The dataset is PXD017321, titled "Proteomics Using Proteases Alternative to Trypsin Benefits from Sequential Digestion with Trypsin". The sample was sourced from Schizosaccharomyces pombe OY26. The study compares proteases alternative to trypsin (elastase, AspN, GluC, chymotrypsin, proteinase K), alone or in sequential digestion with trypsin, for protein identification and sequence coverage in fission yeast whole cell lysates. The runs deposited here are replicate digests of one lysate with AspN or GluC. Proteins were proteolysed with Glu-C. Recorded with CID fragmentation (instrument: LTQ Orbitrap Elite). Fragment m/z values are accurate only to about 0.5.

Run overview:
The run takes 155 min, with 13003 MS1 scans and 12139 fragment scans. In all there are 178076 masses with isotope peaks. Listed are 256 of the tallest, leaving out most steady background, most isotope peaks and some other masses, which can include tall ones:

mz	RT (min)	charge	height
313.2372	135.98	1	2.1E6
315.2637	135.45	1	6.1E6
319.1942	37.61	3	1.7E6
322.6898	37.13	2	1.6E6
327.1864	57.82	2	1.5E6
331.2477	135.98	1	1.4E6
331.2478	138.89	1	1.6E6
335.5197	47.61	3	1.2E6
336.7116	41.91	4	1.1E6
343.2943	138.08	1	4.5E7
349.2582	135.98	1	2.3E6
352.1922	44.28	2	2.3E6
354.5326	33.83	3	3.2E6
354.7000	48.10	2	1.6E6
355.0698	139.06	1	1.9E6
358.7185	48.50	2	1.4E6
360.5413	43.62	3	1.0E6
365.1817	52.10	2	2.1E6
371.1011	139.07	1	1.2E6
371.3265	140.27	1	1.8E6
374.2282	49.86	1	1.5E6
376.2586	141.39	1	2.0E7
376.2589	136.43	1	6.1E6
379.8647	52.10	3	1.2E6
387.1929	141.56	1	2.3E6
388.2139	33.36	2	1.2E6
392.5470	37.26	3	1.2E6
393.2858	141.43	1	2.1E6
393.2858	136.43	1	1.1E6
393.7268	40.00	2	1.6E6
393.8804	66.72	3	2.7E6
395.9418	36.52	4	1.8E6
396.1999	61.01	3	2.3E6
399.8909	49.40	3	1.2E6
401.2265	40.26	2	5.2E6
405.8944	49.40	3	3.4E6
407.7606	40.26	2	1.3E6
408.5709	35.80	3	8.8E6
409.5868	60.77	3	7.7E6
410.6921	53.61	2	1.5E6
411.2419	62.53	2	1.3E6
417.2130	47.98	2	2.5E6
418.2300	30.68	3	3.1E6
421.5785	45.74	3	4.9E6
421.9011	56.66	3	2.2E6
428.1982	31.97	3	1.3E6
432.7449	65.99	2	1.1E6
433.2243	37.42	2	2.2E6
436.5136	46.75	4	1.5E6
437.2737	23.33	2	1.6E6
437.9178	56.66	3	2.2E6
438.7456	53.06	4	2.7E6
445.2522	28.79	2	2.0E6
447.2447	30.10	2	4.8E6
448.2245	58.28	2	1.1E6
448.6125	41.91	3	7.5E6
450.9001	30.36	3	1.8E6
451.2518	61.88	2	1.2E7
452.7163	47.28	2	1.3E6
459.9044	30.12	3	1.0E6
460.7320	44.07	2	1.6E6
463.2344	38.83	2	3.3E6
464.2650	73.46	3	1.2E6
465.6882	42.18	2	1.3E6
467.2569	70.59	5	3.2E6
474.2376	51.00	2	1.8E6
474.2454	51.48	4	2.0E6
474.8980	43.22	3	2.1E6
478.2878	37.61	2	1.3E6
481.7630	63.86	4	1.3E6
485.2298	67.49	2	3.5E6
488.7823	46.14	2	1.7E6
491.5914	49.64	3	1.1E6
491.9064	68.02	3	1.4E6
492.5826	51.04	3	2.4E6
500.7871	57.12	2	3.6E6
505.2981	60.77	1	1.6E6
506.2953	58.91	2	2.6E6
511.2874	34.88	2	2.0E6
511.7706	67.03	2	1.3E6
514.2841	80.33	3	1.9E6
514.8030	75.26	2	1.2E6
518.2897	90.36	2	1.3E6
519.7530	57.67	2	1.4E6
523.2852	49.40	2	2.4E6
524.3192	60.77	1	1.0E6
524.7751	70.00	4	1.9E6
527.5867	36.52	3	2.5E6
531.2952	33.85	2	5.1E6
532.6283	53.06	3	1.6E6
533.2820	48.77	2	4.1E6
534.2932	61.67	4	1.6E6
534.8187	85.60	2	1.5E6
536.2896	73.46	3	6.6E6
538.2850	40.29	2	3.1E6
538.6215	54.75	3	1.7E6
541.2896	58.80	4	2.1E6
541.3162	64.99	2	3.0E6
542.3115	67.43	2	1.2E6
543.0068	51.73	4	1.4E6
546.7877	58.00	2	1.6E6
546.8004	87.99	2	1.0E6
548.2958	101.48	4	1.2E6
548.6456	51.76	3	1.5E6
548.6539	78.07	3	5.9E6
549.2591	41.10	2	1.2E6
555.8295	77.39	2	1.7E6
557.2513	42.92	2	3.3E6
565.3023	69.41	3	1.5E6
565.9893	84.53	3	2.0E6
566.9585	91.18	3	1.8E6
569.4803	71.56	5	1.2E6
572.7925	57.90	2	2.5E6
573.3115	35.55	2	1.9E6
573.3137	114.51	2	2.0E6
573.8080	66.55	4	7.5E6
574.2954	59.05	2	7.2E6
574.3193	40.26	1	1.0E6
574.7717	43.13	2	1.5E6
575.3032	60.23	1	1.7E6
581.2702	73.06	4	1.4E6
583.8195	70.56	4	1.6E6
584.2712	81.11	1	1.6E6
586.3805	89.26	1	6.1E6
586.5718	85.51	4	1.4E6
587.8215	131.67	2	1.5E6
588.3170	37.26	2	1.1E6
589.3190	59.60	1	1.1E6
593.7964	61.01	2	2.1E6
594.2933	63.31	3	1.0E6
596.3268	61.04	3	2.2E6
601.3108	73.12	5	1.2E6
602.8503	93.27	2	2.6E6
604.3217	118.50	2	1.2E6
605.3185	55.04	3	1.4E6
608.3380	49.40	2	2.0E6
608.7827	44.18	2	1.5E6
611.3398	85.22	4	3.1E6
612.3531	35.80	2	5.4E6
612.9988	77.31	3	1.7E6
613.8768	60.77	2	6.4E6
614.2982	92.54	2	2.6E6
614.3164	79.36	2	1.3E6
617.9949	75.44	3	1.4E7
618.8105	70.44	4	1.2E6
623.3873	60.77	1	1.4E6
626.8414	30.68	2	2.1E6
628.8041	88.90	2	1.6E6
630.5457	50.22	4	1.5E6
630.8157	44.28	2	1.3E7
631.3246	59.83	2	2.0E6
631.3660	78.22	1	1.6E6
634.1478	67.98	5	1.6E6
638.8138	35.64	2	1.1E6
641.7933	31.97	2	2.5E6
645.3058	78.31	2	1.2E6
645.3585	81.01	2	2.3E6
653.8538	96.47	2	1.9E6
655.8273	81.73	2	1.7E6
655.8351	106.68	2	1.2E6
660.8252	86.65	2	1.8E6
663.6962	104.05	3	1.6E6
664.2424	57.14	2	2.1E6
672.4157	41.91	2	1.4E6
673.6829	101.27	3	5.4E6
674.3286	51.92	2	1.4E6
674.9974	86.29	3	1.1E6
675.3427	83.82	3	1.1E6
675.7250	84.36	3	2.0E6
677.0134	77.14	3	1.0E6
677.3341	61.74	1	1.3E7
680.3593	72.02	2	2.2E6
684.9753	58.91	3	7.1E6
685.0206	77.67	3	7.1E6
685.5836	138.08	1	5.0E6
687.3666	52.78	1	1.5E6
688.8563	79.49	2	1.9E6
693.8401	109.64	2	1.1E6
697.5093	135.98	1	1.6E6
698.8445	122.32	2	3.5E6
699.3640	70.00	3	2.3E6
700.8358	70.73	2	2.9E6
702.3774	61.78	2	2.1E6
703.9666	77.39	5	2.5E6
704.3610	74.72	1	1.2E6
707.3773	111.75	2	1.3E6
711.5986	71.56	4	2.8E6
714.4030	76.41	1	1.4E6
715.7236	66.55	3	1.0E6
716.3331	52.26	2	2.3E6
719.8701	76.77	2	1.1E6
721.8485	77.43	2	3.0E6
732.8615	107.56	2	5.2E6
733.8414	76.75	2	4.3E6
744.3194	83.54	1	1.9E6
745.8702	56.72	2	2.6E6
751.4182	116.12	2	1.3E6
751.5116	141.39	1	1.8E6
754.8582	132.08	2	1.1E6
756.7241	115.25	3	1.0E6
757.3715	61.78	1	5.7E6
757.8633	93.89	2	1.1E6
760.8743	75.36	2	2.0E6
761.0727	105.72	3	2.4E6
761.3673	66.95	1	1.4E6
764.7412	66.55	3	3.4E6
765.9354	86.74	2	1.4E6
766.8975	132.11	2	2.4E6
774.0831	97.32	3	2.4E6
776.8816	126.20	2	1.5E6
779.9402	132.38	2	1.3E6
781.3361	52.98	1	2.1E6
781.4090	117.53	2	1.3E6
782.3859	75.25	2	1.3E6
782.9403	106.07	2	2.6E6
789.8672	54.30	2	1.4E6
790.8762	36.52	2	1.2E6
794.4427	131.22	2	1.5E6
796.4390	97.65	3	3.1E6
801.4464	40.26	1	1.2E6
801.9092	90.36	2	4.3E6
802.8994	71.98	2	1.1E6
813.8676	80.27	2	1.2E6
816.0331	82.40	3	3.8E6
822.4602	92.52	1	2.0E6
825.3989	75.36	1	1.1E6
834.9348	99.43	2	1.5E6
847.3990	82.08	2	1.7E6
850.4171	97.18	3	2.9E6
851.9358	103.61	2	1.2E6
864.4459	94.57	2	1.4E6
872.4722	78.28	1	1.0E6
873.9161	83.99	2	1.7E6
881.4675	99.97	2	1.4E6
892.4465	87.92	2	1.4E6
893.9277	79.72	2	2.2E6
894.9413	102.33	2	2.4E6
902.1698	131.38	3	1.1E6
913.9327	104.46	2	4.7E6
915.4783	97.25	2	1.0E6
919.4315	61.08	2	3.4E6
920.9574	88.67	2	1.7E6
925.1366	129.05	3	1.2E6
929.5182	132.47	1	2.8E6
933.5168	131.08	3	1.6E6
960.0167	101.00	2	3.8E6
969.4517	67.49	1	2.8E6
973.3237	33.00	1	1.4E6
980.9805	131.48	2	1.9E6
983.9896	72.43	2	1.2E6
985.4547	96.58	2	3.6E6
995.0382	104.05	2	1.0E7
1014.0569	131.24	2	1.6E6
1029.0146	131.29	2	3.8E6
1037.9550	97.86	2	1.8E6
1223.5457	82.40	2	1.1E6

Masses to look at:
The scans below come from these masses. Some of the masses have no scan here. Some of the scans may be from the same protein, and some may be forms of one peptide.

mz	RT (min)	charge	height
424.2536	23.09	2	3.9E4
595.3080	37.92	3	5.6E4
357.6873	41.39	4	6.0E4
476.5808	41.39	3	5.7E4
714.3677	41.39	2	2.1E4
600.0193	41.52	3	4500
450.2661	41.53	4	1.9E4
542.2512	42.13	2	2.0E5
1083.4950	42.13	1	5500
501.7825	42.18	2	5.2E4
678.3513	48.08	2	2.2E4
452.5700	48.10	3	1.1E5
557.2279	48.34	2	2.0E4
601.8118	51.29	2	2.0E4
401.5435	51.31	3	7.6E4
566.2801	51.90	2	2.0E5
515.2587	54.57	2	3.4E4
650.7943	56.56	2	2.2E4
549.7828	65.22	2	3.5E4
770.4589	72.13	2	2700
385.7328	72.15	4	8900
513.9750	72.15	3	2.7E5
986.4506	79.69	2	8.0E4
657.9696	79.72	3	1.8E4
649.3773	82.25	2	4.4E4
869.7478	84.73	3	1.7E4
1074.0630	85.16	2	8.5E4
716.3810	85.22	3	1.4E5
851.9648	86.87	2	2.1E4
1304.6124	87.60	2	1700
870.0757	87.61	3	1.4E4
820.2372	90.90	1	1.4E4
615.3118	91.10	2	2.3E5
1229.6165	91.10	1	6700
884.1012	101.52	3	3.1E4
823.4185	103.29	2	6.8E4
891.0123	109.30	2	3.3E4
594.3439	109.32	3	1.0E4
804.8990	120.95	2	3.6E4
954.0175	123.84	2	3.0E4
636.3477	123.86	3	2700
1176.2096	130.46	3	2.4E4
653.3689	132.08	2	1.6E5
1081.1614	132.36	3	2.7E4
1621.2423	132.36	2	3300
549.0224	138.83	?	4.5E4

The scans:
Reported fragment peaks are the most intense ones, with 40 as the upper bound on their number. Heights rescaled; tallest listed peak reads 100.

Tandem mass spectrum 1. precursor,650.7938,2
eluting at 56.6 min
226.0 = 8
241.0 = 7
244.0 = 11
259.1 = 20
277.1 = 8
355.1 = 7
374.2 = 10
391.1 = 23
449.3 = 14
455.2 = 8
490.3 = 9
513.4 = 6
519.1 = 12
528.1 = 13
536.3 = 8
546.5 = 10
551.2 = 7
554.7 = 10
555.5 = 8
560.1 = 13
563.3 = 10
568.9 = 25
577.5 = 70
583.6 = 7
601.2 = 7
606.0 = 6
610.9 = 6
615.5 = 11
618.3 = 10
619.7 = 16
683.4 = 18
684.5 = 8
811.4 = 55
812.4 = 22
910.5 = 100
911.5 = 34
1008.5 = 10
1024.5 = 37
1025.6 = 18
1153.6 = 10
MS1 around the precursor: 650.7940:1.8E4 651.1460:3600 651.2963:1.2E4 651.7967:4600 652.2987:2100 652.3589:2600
Peptide: YERSFQVNEE
Probability correct: 0.99
Other possibilities: none
From: Zinc finger chaperone zpr1 (zpr1, O13724)
Fragment annotation:
259.1 y2-H2O
277.1 y2
391.1 y3
449.3 b3
490.3 y4
519.1 b4-NH3
536.3 b4
577.5 b9++
601.2 y5-NH3
618.3 y5
683.4 b5
684.5 b5 iso1
811.4 b6
812.4 b6 iso1
910.5 b7
911.5 b7 iso1
1008.5 y8
1024.5 b8
1025.6 b8 iso1
1153.6 b9

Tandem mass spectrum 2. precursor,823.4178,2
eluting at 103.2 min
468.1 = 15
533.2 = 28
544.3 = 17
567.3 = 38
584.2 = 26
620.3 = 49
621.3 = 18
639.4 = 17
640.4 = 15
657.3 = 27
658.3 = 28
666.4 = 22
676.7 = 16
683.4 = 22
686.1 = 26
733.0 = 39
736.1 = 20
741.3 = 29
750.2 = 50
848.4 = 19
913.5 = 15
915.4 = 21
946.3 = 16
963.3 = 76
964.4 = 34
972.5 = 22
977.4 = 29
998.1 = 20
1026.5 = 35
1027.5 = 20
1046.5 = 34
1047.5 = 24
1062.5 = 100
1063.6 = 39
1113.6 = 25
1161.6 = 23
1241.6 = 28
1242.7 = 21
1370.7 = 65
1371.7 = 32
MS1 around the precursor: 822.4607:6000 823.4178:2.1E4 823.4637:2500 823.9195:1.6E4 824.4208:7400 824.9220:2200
Peptide: GILSNVVDDLSKEQE
Probability correct: 0.99
Other possibilities: none
From: Zinc finger chaperone zpr1 (zpr1, O13724)
Fragment annotation:
468.1 b5-NH3
533.2 y4
567.3 b6-NH3
584.2 b6
620.3 y5
621.3 y5 iso1
666.4 b7-NH3
683.4 b7
848.4 y7
913.5 b9
946.3 y8-NH3
963.3 y8
964.4 y8 iso1
1026.5 b10
1027.5 b10 iso1
1062.5 y9
1063.6 y9 iso1
1113.6 b11
1161.6 y10
1241.6 b12
1242.7 b12 iso1
1370.7 b13
1371.7 b13 iso1

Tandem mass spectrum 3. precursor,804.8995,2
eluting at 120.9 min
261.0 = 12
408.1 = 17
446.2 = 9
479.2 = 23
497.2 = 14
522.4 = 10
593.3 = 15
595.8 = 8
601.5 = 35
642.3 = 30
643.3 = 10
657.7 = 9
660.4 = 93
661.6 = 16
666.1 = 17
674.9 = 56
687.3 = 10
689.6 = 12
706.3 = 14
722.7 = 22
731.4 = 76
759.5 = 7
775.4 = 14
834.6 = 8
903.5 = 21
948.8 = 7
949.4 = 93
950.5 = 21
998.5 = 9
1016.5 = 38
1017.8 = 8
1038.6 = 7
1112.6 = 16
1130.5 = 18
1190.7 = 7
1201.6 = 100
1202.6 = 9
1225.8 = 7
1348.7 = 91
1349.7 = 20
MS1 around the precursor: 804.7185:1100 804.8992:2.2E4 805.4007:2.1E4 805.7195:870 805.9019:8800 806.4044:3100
Peptide: SAPQLYDQINAFIE
Probability correct: 0.99
Other possibilities: none
From: Zinc finger chaperone zpr1 (zpr1, O13724)
Fragment annotation:
261.0 y2
408.1 y3
479.2 y4 or b5-H2O
497.2 b5
593.3 y5
642.3 b6-H2O
660.4 b6
661.6 b6 iso1
706.3 y6
775.4 b7
834.6 y7
903.5 b8
949.4 y8
950.5 y8 iso1
998.5 b9-H2O
1016.5 b9
1112.6 y9 or b10-H2O
1130.5 b10
1201.6 b11
1202.6 b11 iso1
1225.8 y10
1348.7 b12
1349.7 b12 iso1

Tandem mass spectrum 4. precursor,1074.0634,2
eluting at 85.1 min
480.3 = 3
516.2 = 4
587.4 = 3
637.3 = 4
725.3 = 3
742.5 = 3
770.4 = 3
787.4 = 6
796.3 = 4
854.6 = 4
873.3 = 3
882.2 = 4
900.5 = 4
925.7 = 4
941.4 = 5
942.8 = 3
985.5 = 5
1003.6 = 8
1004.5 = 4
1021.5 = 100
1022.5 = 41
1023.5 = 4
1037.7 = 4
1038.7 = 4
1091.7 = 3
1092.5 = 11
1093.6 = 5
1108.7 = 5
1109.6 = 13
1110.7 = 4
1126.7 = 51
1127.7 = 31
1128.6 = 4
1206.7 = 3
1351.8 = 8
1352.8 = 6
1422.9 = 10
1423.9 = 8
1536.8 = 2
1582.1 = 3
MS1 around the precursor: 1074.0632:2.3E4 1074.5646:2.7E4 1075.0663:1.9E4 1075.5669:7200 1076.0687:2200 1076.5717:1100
Peptide: LLISLAKDSNAPGAAGTTVSSSS
Probability correct: 0.90
Other possibilities: none
From: Clathrin light chain (clc1, Q9USP6)
Fragment annotation:
725.3 y8
796.3 y9
854.6 b8
941.4 b9
1003.6 y12-H2O
1004.5 y12-H2O iso1
1021.5 y12
1022.5 y12 iso1
1037.7 b10-H2O
1038.7 b10-NH3
1092.5 y13
1093.6 y13 iso1
1108.7 b11-H2O
1109.6 b11-NH3
1110.7 b11-NH3 iso1
1126.7 b11
1127.7 b11 iso1
1351.8 b14
1352.8 b14 iso1
1422.9 b15
1423.9 b15 iso1
1536.8 y17

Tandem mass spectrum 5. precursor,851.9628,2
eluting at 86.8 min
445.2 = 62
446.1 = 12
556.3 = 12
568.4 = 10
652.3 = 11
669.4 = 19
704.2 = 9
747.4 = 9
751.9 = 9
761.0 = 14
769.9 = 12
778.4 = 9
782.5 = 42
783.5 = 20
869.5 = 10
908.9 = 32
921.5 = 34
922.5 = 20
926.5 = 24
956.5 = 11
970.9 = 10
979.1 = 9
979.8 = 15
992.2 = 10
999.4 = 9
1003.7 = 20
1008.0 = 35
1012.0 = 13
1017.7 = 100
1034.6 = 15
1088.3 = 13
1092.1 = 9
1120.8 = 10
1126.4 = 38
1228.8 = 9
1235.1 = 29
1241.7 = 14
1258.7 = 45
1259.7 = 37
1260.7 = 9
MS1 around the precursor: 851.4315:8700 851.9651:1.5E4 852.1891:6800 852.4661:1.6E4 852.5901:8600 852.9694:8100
Peptide: TIVKNILSSNSTPSLE
Probability correct: 0.90
Other possibilities: none
From: Lon protease homolog, mitochondrial (pim1, Q09769)
Fragment annotation:
445.2 y4
446.1 y4 iso1
556.3 b5
652.3 b6-NH3
669.4 b6
747.4 y7
782.5 b7
783.5 b7 iso1
869.5 b8
921.5 y9
922.5 y9 iso1
956.5 b9
1034.6 y10
1241.7 b12-NH3
1258.7 b12
1259.7 b12 iso1

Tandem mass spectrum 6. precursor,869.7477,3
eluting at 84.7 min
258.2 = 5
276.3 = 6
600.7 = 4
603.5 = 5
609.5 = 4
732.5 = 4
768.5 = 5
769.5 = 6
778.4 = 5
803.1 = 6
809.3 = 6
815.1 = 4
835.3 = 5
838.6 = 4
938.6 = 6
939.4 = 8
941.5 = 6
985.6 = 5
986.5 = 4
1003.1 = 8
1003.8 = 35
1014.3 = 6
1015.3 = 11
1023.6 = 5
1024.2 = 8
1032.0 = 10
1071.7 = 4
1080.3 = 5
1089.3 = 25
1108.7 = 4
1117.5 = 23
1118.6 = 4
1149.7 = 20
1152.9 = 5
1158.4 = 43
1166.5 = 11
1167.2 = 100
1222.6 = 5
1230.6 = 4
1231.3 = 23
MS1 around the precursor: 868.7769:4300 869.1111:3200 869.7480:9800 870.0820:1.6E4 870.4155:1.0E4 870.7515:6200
Peptide: LFTSIGNAAQNVSTAEDREGNGVQE
Probability correct: 0.90
Other possibilities: none
From: Zinc finger chaperone zpr1 (zpr1, O13724)
Fragment annotation:
258.2 y2-H2O
276.3 y2
732.5 y7
1003.1 b19++
1003.8 b10 or y9
1023.6 y20++
1032.0 b20++
1117.5 b11 or b22++
1166.5 b23++
1230.6 b24++

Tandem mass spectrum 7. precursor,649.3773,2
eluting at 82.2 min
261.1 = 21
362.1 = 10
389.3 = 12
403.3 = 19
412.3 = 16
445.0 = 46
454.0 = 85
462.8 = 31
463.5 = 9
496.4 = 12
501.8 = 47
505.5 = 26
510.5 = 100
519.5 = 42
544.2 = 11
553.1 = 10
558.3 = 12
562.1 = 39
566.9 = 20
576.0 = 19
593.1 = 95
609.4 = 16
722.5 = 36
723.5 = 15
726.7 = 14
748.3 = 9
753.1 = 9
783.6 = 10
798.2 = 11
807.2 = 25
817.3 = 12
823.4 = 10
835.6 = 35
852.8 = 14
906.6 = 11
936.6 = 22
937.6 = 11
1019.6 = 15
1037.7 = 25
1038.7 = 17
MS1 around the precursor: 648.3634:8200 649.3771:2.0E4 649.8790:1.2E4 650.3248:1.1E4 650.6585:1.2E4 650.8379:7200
Peptide: IPGRLGQLTTIE
Probability correct: 0.99
Other possibilities: none
From: Zinc finger chaperone zpr1 (zpr1, O13724)
Fragment annotation:
261.1 y2
362.1 y3
463.5 y4
519.5 b5-H2O or b10++
593.1 y11++
722.5 b7
723.5 b7 iso1
835.6 b8
936.6 b9
937.6 b9 iso1
1019.6 b10-H2O
1037.7 b10
1038.7 b10 iso1

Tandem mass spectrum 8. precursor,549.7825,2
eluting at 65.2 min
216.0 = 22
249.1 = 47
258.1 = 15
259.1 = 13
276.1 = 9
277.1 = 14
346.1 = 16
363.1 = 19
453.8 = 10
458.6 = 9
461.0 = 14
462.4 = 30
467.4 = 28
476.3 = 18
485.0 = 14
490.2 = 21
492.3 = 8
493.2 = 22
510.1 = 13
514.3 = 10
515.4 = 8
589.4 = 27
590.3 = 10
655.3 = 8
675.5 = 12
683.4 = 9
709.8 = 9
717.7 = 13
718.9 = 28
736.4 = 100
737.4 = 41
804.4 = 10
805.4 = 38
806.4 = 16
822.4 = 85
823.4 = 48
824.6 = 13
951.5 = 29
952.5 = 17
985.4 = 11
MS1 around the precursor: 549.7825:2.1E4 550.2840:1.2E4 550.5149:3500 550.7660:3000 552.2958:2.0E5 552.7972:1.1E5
Peptide: LYGRVFSQE
Probability correct: 0.99
Other possibilities: none
From: Zinc finger chaperone zpr1 (zpr1, O13724)
Fragment annotation:
249.1 a2
258.1 y2-H2O
276.1 y2
277.1 b2
346.1 y3-NH3
363.1 y3
476.3 b8++
490.2 b4
493.2 y4-NH3 or y8++
510.1 y4
589.4 b5
590.3 b5 iso1
736.4 b6
737.4 b6 iso1
804.4 y7-H2O
805.4 b7-H2O or y7-NH3
822.4 y7
951.5 b8
952.5 b8 iso1
985.4 y8

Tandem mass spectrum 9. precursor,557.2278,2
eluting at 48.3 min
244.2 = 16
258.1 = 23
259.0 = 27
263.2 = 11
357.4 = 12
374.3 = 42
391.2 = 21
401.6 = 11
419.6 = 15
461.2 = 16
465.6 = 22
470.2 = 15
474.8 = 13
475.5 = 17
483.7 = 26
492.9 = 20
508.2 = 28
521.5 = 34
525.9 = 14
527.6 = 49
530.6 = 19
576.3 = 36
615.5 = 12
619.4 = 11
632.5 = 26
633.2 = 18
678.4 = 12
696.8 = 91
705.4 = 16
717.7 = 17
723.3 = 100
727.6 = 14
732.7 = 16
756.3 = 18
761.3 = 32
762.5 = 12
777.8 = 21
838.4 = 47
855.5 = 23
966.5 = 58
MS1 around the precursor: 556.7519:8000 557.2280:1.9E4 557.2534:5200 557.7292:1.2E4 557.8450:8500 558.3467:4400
Peptide: HYSSTFDQE
Probability correct: 0.99
Other possibilities: none
From: Extragenic suppressor of kinetochore protein 1 (ekc1, O74511)
Fragment annotation:
391.2 y3
576.3 b5
705.4 b6-H2O
723.3 b6
838.4 b7
966.5 b8

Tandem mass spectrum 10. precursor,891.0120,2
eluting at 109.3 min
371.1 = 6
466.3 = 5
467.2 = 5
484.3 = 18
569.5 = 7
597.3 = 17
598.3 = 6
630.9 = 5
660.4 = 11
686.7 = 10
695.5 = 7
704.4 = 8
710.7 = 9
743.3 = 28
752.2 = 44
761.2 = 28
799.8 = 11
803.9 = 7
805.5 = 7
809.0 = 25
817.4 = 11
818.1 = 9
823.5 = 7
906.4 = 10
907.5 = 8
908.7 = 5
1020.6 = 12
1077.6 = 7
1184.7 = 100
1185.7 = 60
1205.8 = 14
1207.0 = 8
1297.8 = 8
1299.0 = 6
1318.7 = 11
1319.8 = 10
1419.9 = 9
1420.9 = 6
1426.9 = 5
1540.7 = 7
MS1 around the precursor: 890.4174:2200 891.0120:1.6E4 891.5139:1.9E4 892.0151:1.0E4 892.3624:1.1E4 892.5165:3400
Against scan 7, the neutral mass is about 483.27 Da heavier. Shifted by that mass: scan 7's b7 to 1205.8 (b11 here), b8 to 1318.7 (b12 here), b9 to 1419.9 (b13 here).
Peptide: IQLEIPGRLGQLTTIE
Probability correct: 0.99
Other possibilities: none
From: Zinc finger chaperone zpr1 (zpr1, O13724)
Fragment annotation:
466.3 b4-H2O
467.2 b4-NH3
484.3 b4
569.5 a5
597.3 b5
598.3 b5 iso1
660.4 b12++
704.4 y6
710.7 b13++
752.2 b14-H2O++
761.2 b14++
817.4 b15++
907.5 b8
908.7 b8 iso1
1020.6 b9
1077.6 b10
1184.7 y11
1185.7 y11 iso1
1205.8 b11
1297.8 y12
1299.0 y12 iso1
1318.7 b12
1319.8 b12 iso1
1419.9 b13
1420.9 b13 iso1
1426.9 y13

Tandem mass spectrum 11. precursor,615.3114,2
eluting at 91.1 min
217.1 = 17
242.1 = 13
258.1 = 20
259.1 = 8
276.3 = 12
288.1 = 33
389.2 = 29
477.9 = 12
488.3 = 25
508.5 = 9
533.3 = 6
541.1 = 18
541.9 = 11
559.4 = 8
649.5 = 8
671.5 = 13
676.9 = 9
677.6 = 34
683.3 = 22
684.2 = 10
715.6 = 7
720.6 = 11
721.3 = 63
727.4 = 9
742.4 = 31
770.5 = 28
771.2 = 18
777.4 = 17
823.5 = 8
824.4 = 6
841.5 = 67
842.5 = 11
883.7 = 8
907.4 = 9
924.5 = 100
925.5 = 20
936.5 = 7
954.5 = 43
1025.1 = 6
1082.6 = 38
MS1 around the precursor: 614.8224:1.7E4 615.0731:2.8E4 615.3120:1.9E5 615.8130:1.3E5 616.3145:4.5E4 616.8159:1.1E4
Peptide: FSAPGPNAVLQE
Probability correct: 0.99
Other possibilities: none
From: Uncharacterized serine-rich protein C1E8.05 (SPBC1E8.05, O42970)
Fragment annotation:
217.1 b2-H2O
258.1 y2-H2O
276.3 y2
288.1 b3-H2O
389.2 y3
488.3 y4
559.4 y5
742.4 b8
770.5 y7
823.5 b9-H2O
841.5 b9
842.5 b9 iso1
907.4 y9-NH3
924.5 y9
925.5 y9 iso1
936.5 b10-H2O
954.5 b10
1082.6 y11

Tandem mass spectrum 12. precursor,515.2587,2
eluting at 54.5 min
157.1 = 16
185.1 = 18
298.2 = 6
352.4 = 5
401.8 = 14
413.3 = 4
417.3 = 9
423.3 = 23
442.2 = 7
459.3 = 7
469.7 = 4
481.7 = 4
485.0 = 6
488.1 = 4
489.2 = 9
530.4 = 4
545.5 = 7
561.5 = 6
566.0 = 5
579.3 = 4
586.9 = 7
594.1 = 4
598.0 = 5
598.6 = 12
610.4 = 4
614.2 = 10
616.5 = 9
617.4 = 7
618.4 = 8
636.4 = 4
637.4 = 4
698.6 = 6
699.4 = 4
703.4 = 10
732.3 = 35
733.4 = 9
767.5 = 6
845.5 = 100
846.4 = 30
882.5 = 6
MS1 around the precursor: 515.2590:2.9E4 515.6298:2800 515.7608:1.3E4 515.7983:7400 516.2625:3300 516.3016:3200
Peptide: AILDKPEDE
Probability correct: 0.99
Other possibilities: none
From: Extragenic suppressor of kinetochore protein 1 (ekc1, O74511)
Fragment annotation:
157.1 a2
185.1 b2
298.2 b3
413.3 b4
423.3 y7++
489.2 y4
732.3 y6
733.4 y6 iso1
767.5 b7
845.5 y7
846.4 y7 iso1
882.5 b8

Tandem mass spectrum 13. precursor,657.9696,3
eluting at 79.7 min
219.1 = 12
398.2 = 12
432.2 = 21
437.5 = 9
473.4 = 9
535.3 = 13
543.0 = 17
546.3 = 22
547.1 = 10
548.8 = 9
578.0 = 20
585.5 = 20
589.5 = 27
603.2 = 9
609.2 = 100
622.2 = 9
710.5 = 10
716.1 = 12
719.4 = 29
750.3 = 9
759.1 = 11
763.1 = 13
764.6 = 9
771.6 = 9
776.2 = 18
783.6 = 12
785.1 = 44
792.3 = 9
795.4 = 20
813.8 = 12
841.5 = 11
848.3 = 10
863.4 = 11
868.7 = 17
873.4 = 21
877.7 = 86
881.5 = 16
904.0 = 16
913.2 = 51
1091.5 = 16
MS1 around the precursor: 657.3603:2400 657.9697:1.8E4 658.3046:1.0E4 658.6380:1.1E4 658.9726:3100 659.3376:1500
Peptide: MQASGTFSAPKAPYMGQAE
Probability correct: 0.90
Other possibilities: none
From: Clathrin light chain (clc1, Q9USP6)
Fragment annotation:
219.1 y2
432.2 b9-H2O++
535.3 y5
546.3 y10++
589.5 b12++
710.5 b14-H2O++
719.4 b14++
785.1 b15++
792.3 b8-H2O
795.4 y7
813.8 b16++
863.4 b9-H2O
877.7 b17++
881.5 b9
904.0 b18-H2O++
913.2 b18++
1091.5 y10

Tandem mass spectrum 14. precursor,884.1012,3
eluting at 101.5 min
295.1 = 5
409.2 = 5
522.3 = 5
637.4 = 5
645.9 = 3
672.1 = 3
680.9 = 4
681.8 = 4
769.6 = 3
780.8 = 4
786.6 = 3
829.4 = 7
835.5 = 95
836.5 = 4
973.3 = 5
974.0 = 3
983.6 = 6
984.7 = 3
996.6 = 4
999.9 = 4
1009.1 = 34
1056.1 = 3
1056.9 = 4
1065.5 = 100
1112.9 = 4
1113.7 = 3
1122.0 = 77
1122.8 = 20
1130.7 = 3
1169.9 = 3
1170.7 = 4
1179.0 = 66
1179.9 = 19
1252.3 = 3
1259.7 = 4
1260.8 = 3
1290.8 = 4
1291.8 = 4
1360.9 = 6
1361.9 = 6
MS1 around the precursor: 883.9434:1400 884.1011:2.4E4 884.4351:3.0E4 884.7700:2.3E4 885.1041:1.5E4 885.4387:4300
Peptide: KLALGEDAGQFETPEDKDALLNFE
Probability correct: 0.90
Other possibilities: none
From: Clathrin light chain (clc1, Q9USP6)
Fragment annotation:
295.1 y2
409.2 y3
522.3 y4
645.9 y11++
680.9 b13++
835.5 b23+++
973.3 b18++
983.6 b10
984.7 b10 iso1
1056.1 b20-H2O++
1122.0 b21++
1130.7 b11
1179.0 b22++
1252.3 b23++
1259.7 b12
1260.8 b12 iso1
1290.8 y11
1291.8 y11 iso1

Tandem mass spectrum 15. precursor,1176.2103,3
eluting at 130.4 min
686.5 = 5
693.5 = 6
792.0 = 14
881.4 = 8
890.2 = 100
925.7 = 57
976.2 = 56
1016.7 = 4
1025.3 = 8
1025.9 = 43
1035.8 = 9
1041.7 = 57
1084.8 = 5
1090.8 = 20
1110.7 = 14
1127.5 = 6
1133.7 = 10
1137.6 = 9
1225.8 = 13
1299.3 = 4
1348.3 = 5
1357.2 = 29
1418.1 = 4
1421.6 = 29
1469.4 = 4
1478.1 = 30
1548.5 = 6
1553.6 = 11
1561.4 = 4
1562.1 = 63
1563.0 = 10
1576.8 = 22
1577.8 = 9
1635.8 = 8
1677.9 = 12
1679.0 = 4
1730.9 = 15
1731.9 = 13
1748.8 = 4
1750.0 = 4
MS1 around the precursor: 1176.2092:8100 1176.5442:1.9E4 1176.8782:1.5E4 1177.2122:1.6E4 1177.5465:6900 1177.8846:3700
Peptide: [Acetyl]-SQFPALEDFDDGLVTAPVDDSKNNTDFLERE
Probability correct: 0.90
Other possibilities: none
From: Clathrin light chain (clc1, Q9USP6)
Fragment annotation:
686.5 b6
693.5 y5
792.0 y13++
890.2 y15++
925.7 y16++
976.2 y17++
1016.7 y18-H2O++
1025.9 y18++
1035.8 y28-H2O+++
1041.7 y28+++
1090.8 y29+++
1110.7 y20++
1133.7 y30+++
1137.6 y9
1225.8 y22++
1299.3 y23++
1418.1 b26++
1421.6 y25++
1478.1 y26++
1562.1 y28++
1576.8 b14
1577.8 b14 iso1
1677.9 b15
1679.0 b15 iso1
1730.9 b16-H2O
1731.9 b16-H2O iso1
1748.8 b16

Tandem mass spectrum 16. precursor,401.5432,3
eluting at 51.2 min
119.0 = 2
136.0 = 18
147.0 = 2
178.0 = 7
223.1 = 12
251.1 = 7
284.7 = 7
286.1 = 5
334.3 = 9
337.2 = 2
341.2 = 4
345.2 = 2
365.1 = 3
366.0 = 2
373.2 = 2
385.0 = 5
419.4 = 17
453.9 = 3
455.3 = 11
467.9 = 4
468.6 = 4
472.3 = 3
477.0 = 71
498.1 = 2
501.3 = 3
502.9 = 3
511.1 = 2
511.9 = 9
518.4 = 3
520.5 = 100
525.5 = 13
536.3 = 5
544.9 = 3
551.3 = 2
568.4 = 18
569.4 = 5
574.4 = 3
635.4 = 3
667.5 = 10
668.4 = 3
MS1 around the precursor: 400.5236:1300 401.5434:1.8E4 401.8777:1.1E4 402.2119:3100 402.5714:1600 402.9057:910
Peptide: YSDGLVLNHGK
Probability correct: 0.99
Other possibilities: none
From: Extragenic suppressor of kinetochore protein 1 (ekc1, O74511)
Fragment annotation:
223.1 a2
251.1 b2
284.7 y5++
334.3 y6++
341.2 y3
419.4 y8++
455.3 y4
477.0 y9++
520.5 y10++
536.3 b5
568.4 y5
569.4 y5 iso1
635.4 b6
667.5 y6
668.4 y6 iso1

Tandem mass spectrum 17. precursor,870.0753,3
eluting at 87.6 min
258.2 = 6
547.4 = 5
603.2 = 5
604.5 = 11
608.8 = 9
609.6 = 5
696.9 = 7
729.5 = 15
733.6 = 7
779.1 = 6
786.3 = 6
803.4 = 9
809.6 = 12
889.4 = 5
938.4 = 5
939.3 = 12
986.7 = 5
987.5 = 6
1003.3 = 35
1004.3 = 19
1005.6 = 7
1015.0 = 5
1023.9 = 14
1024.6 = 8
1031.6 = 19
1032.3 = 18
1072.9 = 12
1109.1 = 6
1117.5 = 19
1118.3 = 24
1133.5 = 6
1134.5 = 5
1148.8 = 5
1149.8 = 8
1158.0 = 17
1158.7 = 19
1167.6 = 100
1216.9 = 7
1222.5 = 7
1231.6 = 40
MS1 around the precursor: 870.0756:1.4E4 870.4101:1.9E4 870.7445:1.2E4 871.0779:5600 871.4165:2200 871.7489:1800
Relative to scan 6, the neutral mass is about 0.98 Da heavier. The peaks in common include that scan's b19++, b20++ and y20++.
Peptide: LFTSIGNAAQNVSTAEDREGN[Deamidated]GVQE
Probability correct: 0.85
Other possibilities: another sequence or form [0.15]
From: Zinc finger chaperone zpr1 (zpr1, O13724)
Fragment annotation:
258.2 y2-H2O
547.4 y5
603.2 y11++
604.5 y6
608.8 b12++
696.9 y13++
729.5 b15-H2O++
803.4 b16++ or y15++
889.4 y8
1003.3 b19++
1023.9 y20++
1031.6 b20++
1117.5 b11 or b22++
1133.5 y10
1134.5 y10 iso1
1216.9 b12

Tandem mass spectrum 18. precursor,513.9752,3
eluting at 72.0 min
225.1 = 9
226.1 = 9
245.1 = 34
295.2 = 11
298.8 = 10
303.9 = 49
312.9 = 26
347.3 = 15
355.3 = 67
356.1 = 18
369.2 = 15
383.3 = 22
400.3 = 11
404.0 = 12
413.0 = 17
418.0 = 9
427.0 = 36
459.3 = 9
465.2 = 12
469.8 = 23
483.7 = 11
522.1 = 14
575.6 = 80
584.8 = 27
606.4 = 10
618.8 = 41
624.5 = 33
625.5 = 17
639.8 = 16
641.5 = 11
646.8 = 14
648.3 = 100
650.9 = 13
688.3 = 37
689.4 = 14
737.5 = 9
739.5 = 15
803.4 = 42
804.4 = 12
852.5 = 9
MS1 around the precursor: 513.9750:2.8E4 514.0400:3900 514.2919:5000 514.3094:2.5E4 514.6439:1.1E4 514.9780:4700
Peptide: RILKLIDLSDKPE
Probability correct: 0.99
Other possibilities: none
From: Clathrin light chain (clc1, Q9USP6)
Fragment annotation:
245.1 y2
312.9 b5++
355.3 a3
369.2 b6++
383.3 b3
427.0 b7++
465.2 b12+++
575.6 b10-H2O++
606.4 b5-H2O
624.5 b5
625.5 b5 iso1
648.3 b11++
688.3 y6
689.4 y6 iso1
737.5 b6
803.4 y7
804.4 y7 iso1
852.5 b7

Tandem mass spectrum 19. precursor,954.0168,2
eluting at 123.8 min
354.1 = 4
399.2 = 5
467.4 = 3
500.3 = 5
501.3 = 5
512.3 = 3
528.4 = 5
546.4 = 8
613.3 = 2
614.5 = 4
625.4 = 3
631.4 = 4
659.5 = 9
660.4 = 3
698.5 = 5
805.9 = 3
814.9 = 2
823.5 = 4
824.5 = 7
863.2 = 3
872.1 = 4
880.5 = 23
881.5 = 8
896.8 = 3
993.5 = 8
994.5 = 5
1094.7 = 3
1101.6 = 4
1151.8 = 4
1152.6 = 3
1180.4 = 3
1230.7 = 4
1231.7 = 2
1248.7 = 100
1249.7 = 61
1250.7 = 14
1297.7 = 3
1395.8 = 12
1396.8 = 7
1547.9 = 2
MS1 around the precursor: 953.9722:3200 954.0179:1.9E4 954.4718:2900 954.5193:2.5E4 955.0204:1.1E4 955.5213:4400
Peptide: LGLDLFPGTLGGRFTTIE
Probability correct: 0.99
Other possibilities: none
From: Zinc finger chaperone zpr1 (zpr1, O13724)
Fragment annotation:
399.2 b4
512.3 b5
631.4 a6
659.5 b6
660.4 b6 iso1
698.5 y13++
823.5 y7
880.5 y8
881.5 y8 iso1
993.5 y9
994.5 y9 iso1
1094.7 y10
1151.8 y11
1152.6 y11 iso1
1230.7 y12-H2O
1248.7 y12
1249.7 y12 iso1
1297.7 b13
1395.8 y13
1396.8 y13 iso1

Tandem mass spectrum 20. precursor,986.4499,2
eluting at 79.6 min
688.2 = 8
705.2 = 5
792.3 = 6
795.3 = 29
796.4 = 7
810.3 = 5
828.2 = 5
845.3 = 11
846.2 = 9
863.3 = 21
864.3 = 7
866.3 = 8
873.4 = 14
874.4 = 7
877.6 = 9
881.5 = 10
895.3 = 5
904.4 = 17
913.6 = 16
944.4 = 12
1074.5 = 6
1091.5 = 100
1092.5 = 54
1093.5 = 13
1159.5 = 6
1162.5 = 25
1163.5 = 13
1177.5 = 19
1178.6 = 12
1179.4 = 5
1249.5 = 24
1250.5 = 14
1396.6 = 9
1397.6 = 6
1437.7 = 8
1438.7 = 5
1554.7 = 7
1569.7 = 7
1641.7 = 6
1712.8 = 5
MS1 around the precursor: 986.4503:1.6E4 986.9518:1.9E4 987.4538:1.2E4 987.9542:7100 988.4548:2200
The same neutral mass as scan 13, in a different charge state and at about the same time. Recurring here: that scan's b9, b17++, y7 and y10.
Peptide: MQASGTFSAPKAPYMGQAE
Probability correct: 0.99
Other possibilities: none
From: Clathrin light chain (clc1, Q9USP6)
Fragment annotation:
705.2 b7-H2O
792.3 b8-H2O
795.3 y7
796.4 y7 iso1
810.3 b8
863.3 b9-H2O
866.3 y8
877.6 b17++
881.5 b9
1074.5 y10-NH3
1091.5 y10
1092.5 y10 iso1
1159.5 b12-H2O
1162.5 y11
1163.5 y11 iso1
1177.5 b12
1178.6 b12 iso1
1249.5 y12
1250.5 y12 iso1
1396.6 y13
1397.6 y13 iso1
1437.7 b14
1438.7 b14 iso1
1554.7 y15
1641.7 y16
1712.8 y17

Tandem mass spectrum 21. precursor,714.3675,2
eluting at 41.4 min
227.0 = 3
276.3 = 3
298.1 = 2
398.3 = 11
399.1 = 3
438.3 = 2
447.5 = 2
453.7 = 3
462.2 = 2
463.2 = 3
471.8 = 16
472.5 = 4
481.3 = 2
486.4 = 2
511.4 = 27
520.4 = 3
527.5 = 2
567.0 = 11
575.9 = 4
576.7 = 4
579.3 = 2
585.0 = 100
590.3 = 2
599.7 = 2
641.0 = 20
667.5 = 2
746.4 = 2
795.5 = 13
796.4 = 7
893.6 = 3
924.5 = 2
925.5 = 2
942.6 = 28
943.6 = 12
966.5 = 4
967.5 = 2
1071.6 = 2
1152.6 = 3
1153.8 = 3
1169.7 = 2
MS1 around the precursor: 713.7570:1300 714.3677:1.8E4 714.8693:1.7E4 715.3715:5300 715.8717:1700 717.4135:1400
Peptide: SGDPEPVRKWKE
Probability correct: 0.99
Other possibilities: none
From: Clathrin light chain (clc1, Q9USP6)
Fragment annotation:
276.3 y2
462.2 y3
471.8 y7++
486.4 b5
575.9 y9-H2O++
585.0 y9++
590.3 y4
641.0 b11++
746.4 y5
924.5 y7-H2O
925.5 y7-NH3
942.6 y7
943.6 y7 iso1
966.5 b9
967.5 b9 iso1
1071.6 y8
1152.6 b10

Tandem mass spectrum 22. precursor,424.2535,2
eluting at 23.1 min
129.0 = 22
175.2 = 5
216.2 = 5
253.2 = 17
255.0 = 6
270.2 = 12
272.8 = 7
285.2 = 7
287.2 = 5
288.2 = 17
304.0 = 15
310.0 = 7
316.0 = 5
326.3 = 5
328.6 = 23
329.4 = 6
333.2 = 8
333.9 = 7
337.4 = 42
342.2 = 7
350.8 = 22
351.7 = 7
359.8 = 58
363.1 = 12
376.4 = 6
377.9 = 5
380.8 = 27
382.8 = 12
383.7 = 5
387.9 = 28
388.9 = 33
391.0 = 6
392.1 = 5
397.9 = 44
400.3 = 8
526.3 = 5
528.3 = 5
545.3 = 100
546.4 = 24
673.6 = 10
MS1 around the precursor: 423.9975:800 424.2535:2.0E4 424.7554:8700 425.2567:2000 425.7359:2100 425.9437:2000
Peptide: SSKKLRE
Probability correct: 0.99
Other possibilities: none
From: Clathrin light chain (clc1, Q9USP6)
Fragment annotation:
175.2 b2
285.2 b3-H2O
287.2 y2-NH3
304.0 y2
337.4 y5++
350.8 b6++
380.8 y6++
400.3 y3-NH3
526.3 b5-H2O
528.3 y4-NH3
545.3 y4
546.4 y4 iso1
673.6 y5

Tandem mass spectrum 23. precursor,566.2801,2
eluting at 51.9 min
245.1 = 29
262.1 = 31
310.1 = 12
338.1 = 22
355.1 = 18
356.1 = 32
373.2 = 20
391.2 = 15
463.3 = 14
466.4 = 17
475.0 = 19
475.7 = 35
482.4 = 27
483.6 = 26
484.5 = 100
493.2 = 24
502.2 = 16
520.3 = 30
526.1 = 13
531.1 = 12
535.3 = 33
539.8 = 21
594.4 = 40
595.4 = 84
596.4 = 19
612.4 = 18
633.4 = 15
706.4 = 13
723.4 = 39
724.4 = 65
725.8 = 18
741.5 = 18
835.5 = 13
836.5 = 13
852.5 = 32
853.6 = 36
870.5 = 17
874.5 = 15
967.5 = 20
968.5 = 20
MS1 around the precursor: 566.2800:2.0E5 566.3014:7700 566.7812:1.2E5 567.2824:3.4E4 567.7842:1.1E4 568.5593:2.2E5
Peptide: QEKLLEENE
Probability correct: 0.99
Other possibilities: none
From: Clathrin light chain (clc1, Q9USP6)
Fragment annotation:
245.1 y2-NH3
262.1 y2
373.2 y3-H2O
391.2 y3
482.4 b4-NH3
502.2 y4-H2O or y8++
520.3 y4
594.4 b5-H2O
595.4 b5-NH3
596.4 b5-NH3 iso1
612.4 b5
633.4 y5
723.4 b6-H2O
724.4 b6-NH3
741.5 b6
852.5 b7-H2O
870.5 b7
874.5 y7
967.5 b8-NH3

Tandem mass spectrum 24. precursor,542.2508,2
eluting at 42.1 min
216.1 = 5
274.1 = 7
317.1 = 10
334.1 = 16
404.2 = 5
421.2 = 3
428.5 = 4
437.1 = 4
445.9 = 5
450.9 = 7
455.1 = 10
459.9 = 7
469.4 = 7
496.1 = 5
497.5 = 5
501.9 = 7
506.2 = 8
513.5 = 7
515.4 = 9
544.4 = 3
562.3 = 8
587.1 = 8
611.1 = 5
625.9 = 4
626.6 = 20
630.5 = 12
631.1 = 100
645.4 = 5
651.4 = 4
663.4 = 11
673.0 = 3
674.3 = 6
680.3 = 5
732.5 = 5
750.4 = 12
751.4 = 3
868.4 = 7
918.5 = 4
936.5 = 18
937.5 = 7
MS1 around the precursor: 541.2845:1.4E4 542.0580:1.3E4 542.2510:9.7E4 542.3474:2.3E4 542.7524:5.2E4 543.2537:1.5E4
Peptide: SKSTGTTSWE
Probability correct: 0.99
Other possibilities: none
From: Clathrin light chain (clc1, Q9USP6)
Fragment annotation:
216.1 b2
317.1 y2-NH3
334.1 y2
404.2 b4
421.2 y3
544.4 b6-H2O
562.3 b6
645.4 b7-H2O
663.4 b7
680.3 y6
732.5 b8-H2O
750.4 b8
751.4 b8 iso1
868.4 y8
918.5 b9-H2O
936.5 b9
937.5 b9 iso1

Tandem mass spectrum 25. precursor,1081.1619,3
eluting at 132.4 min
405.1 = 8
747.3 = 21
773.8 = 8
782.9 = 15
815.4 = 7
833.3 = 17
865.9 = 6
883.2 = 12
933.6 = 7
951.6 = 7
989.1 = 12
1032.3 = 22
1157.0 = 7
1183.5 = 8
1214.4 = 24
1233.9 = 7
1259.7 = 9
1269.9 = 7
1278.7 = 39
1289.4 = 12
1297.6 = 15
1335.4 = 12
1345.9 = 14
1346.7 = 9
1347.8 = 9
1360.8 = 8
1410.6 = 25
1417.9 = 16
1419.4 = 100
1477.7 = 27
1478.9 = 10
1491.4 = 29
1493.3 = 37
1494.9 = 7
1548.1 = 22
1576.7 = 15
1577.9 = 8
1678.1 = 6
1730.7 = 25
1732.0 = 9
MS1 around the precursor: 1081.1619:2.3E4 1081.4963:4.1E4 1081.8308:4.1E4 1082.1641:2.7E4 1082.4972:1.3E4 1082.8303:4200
Relative to scan 15, the neutral mass is about 285.15 Da lighter. Shared peaks include scan 15's b14 and b26++. Shifted by that mass, divided by the ion's charge: scan 15's y15++ to 747.3 (y13++ here), y16++ to 782.9 (y14++ here), y17++ to 833.3 (y15++ here), y18++ to 883.2 (y16++ here), y25++ to 1278.7 (y23++ here).
Peptide: [Acetyl]-SQFPALEDFDDGLVTAPVDDSKNNTDFLE
Probability correct: 0.90
Other possibilities: none
From: Clathrin light chain (clc1, Q9USP6)
Fragment annotation:
405.1 b3
747.3 y13++
773.8 y14-H2O++
782.9 y14++
815.4 b7
833.3 y15++
865.9 b16-H2O++
883.2 y16++
1214.4 y22++
1278.7 y23++
1289.4 b11-H2O
1297.6 y11
1335.4 y24++
1410.6 y26-NH3++ or y26-H2O++
1417.9 b26++
1419.4 y26++
1477.7 b13
1478.9 b13 iso1
1491.4 b27++
1548.1 b28++ or y28-H2O++
1576.7 b14

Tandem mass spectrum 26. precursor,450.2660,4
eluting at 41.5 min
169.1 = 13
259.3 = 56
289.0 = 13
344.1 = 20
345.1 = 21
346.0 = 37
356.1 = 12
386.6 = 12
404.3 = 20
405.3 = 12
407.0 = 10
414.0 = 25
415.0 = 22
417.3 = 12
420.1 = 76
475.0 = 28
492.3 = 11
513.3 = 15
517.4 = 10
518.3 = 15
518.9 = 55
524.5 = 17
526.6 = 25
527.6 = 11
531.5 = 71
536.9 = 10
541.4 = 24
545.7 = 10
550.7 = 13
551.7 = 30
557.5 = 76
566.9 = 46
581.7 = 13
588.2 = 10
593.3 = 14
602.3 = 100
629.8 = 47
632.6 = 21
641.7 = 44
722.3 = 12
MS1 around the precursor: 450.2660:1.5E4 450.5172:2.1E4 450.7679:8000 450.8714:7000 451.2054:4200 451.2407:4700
Peptide: KVQGKPVLTTNDLKKE
Probability correct: 0.99
Other possibilities: none
From: DNA-directed RNA polymerase I subunit rpa34 (rpa34, Q9USZ4)
Fragment annotation:
356.1 b3
404.3 y3
420.1 y11+++
475.0 y8++
517.4 y4
524.5 y14+++ or b5-NH3
531.5 y9++
541.4 b5
557.5 y15+++
629.8 y11++
641.7 b12++
722.3 y13++

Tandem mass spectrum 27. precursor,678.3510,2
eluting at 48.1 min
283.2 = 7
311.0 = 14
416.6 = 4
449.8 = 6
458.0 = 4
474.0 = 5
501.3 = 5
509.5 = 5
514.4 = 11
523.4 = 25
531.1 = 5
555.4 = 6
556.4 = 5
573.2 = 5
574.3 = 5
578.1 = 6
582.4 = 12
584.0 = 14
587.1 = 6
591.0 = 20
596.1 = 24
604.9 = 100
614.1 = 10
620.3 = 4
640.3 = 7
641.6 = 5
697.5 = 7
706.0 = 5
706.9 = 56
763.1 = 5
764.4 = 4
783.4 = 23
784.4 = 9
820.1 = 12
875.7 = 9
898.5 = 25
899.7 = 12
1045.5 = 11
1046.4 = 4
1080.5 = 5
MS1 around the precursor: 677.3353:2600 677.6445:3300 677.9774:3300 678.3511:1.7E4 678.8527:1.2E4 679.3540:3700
Peptide: KARKAIDDFYE
Probability correct: 0.99
Other possibilities: none
From: Clathrin light chain (clc1, Q9USP6)
Fragment annotation:
311.0 y2
523.4 b9++
555.4 b5
573.2 y4
604.9 b10++
614.1 y10++
640.3 a6
783.4 b7
784.4 b7 iso1
898.5 b8
1045.5 b9
1046.4 b9 iso1

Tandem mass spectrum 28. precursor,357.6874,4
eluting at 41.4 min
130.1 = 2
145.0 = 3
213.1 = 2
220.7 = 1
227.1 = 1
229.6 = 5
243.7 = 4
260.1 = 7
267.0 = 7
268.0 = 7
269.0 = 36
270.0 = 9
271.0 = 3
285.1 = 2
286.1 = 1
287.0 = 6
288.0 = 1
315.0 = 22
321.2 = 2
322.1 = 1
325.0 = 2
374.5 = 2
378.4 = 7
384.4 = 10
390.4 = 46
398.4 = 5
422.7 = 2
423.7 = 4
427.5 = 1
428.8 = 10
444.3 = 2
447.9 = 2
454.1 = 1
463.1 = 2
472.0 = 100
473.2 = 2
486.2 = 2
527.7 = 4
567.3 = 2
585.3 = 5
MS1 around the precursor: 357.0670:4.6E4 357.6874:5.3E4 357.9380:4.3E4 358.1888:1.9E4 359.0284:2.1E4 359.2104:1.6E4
Peptide: SGDPEPVRKWKE
Probability correct: 0.99
Other possibilities: none
From: Clathrin light chain (clc1, Q9USP6)
Fragment annotation:
130.1 y1-H2O
145.0 b2
260.1 b3
315.0 y7+++
384.4 y9-H2O+++
390.4 y9+++
428.8 y10+++
472.0 y7++
486.2 b5

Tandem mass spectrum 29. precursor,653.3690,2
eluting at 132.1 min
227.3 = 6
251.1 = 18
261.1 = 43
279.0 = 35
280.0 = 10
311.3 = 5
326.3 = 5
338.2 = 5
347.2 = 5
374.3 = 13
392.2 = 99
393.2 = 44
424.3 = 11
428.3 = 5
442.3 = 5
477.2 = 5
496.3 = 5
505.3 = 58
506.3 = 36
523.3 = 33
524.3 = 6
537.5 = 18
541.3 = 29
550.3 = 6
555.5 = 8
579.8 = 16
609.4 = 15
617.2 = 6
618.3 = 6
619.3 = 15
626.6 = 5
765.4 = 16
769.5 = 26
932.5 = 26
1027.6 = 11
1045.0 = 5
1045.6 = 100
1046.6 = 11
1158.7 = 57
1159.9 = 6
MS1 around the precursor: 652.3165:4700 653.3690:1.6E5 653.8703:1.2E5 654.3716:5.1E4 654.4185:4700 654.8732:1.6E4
Peptide: VLSQLIDYILE
Probability correct: 0.99
Other possibilities: none
From: Extragenic suppressor of kinetochore protein 1 (ekc1, O74511)
Fragment annotation:
261.1 y2
374.3 y3
428.3 b4
523.3 b5-H2O
537.5 y4
541.3 b5
765.4 y6
769.5 b7
932.5 b8
1027.6 b9-H2O
1045.6 b9
1046.6 b9 iso1
1158.7 b10
1159.9 b10 iso1

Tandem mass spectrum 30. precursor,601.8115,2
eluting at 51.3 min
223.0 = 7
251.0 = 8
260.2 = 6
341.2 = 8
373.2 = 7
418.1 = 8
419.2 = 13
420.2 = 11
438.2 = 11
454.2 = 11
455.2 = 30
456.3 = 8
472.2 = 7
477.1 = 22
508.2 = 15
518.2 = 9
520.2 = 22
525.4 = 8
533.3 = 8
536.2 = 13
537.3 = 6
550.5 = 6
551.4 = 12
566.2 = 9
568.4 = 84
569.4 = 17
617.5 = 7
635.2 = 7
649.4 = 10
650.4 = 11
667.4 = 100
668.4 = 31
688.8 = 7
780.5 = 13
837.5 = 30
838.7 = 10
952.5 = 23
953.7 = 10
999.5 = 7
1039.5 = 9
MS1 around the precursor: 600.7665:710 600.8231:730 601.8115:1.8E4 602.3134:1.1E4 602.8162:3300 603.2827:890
The same neutral mass as scan 16, in a different charge state and at about the same time. The peaks in common include that scan's b5, b6, y3, y4, y5, y6, y8++ and y9++.
Peptide: YSDGLVLNHGK
Probability correct: 0.99
Other possibilities: none
From: Extragenic suppressor of kinetochore protein 1 (ekc1, O74511)
Fragment annotation:
223.0 a2
251.0 b2
341.2 y3
419.2 y8++
438.2 y4-NH3
455.2 y4
456.3 y4 iso1
477.1 y9++
508.2 a5
518.2 b5-H2O
536.2 b5
537.3 b5 iso1
568.4 y5
569.4 y5 iso1
635.2 b6
650.4 y6-NH3
667.4 y6
668.4 y6 iso1
780.5 y7
837.5 y8
838.7 y8 iso1
952.5 y9
953.7 y9 iso1
999.5 b9
1039.5 y10

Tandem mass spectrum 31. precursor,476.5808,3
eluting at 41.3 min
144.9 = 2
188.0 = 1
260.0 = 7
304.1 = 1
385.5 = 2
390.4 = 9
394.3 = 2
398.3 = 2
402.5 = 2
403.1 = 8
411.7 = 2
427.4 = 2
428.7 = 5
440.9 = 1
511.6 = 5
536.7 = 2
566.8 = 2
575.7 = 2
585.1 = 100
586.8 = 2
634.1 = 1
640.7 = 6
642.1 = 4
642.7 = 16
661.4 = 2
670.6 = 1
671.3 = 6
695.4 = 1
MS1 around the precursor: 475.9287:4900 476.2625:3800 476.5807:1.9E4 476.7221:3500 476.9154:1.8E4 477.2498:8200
The same neutral mass as scan 28, in a different charge state and at about the same time. Shared peaks include that scan's b2, b3, y9+++ and y10+++.
Peptide: SGDPEPVRKWKE
Probability correct: 0.90
Other possibilities: none
From: Clathrin light chain (clc1, Q9USP6)
Fragment annotation:
144.9 b2
260.0 b3
390.4 y9+++
428.7 y10+++
585.1 y9++
642.7 y10++

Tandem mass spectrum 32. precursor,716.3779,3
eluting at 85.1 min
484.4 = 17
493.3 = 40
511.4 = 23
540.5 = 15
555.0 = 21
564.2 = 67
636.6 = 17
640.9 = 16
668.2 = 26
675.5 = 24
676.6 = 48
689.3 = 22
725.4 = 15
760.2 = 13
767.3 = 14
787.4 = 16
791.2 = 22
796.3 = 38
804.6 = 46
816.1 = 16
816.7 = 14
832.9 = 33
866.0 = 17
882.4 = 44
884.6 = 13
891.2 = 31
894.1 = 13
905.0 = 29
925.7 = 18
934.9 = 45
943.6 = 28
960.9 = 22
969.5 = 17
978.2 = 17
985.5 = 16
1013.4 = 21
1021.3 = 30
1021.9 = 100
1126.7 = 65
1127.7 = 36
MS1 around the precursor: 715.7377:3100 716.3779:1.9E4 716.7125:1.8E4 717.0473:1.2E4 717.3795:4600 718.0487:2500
Same neutral mass as scan 4, in a different charge state and at about the same time. Shared peaks include scan 4's b11, y8 and y9.
Peptide: LLISLAKDSNAPGAAGTTVSSSS
Probability correct: 0.99
Other possibilities: none
From: Clathrin light chain (clc1, Q9USP6)
Fragment annotation:
540.5 b5
564.2 b11++
640.9 b13++
668.2 y7
676.6 b14++
725.4 y8
791.2 b17++
796.3 y9
804.6 y18++
891.2 b19++
934.9 b20++
960.9 y21++
978.2 b21++
1021.9 b22++
1126.7 b11
1127.7 b11 iso1

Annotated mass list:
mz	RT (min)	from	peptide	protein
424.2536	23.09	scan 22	SSKKLRE	clc1
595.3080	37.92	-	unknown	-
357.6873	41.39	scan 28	SGDPEPVRKWKE	clc1
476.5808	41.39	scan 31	SGDPEPVRKWKE	clc1
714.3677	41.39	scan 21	SGDPEPVRKWKE	clc1
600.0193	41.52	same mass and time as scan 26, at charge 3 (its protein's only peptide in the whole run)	KVQGKPVLTTNDLKKE	rpa34 (rests on one peptide)
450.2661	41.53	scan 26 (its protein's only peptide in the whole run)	KVQGKPVLTTNDLKKE	rpa34 (rests on one peptide)
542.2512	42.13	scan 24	SKSTGTTSWE	clc1
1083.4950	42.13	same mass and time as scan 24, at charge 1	SKSTGTTSWE	clc1
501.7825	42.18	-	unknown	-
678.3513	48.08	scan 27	KARKAIDDFYE	clc1
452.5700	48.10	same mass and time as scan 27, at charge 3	KARKAIDDFYE	clc1
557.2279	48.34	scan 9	HYSSTFDQE	ekc1
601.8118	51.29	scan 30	YSDGLVLNHGK	ekc1
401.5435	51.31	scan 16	YSDGLVLNHGK	ekc1
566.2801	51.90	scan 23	QEKLLEENE	clc1
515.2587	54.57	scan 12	AILDKPEDE	ekc1
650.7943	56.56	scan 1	YERSFQVNEE	zpr1
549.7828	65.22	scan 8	LYGRVFSQE	zpr1
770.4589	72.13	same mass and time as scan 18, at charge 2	RILKLIDLSDKPE	clc1
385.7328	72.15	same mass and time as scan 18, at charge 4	RILKLIDLSDKPE	clc1
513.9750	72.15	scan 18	RILKLIDLSDKPE	clc1
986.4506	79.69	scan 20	MQASGTFSAPKAPYMGQAE	clc1
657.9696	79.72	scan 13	MQASGTFSAPKAPYMGQAE	clc1
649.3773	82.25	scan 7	IPGRLGQLTTIE	zpr1
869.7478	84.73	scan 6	LFTSIGNAAQNVSTAEDREGNGVQE	zpr1
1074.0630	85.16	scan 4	LLISLAKDSNAPGAAGTTVSSSS	clc1
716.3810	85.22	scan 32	LLISLAKDSNAPGAAGTTVSSSS	clc1
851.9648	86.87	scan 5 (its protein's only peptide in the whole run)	TIVKNILSSNSTPSLE	pim1 (rests on one peptide)
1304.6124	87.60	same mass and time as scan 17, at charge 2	LFTSIGNAAQNVSTAEDREGN[Deamidated]GVQE	zpr1
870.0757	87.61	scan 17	LFTSIGNAAQNVSTAEDREGN[Deamidated]GVQE	zpr1
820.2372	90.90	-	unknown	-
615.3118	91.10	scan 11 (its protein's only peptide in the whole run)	FSAPGPNAVLQE	SPBC1E8.05 (rests on one peptide)
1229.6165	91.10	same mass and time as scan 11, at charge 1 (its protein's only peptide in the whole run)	FSAPGPNAVLQE	SPBC1E8.05 (rests on one peptide)
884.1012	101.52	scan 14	KLALGEDAGQFETPEDKDALLNFE	clc1
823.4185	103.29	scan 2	GILSNVVDDLSKEQE	zpr1
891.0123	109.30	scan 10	IQLEIPGRLGQLTTIE	zpr1
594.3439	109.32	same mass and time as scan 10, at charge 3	IQLEIPGRLGQLTTIE	zpr1
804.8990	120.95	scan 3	SAPQLYDQINAFIE	zpr1
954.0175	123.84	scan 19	LGLDLFPGTLGGRFTTIE	zpr1
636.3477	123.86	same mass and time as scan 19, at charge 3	LGLDLFPGTLGGRFTTIE	zpr1
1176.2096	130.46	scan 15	[Acetyl]-SQFPALEDFDDGLVTAPVDDSKNNTDFLERE	clc1
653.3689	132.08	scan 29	VLSQLIDYILE	ekc1
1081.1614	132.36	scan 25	[Acetyl]-SQFPALEDFDDGLVTAPVDDSKNNTDFLE	clc1
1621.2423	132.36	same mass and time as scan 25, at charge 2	[Acetyl]-SQFPALEDFDDGLVTAPVDDSKNNTDFLE	clc1
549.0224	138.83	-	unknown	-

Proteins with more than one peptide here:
- Scans 1, 2, 3, 6, 7, 8, 10, 17 and 19: 8 peptides of Zinc finger chaperone zpr1 (zpr1, O13724). These scans cover residues 9-33, 117-147, 152-165, 338-355, 365-373 and 432-441 of its 459 residues.
- Scans 4, 13, 14, 15, 18, 20, 21, 22, 23, 24, 25, 27, 28, 31 and 32: 11 peptides of Clathrin light chain (clc1, Q9USP6). These scans cover residues 2-56, 77-95, 103-114, 126-132, 137-147, 164-195 and 207-229 of its 229 residues.
- Scans 9, 12, 16, 29 and 30: 4 peptides of Extragenic suppressor of kinetochore protein 1 (ekc1, O74511). These scans cover residues 19-27, 59-69, 618-626 and 828-838 of its 838 residues.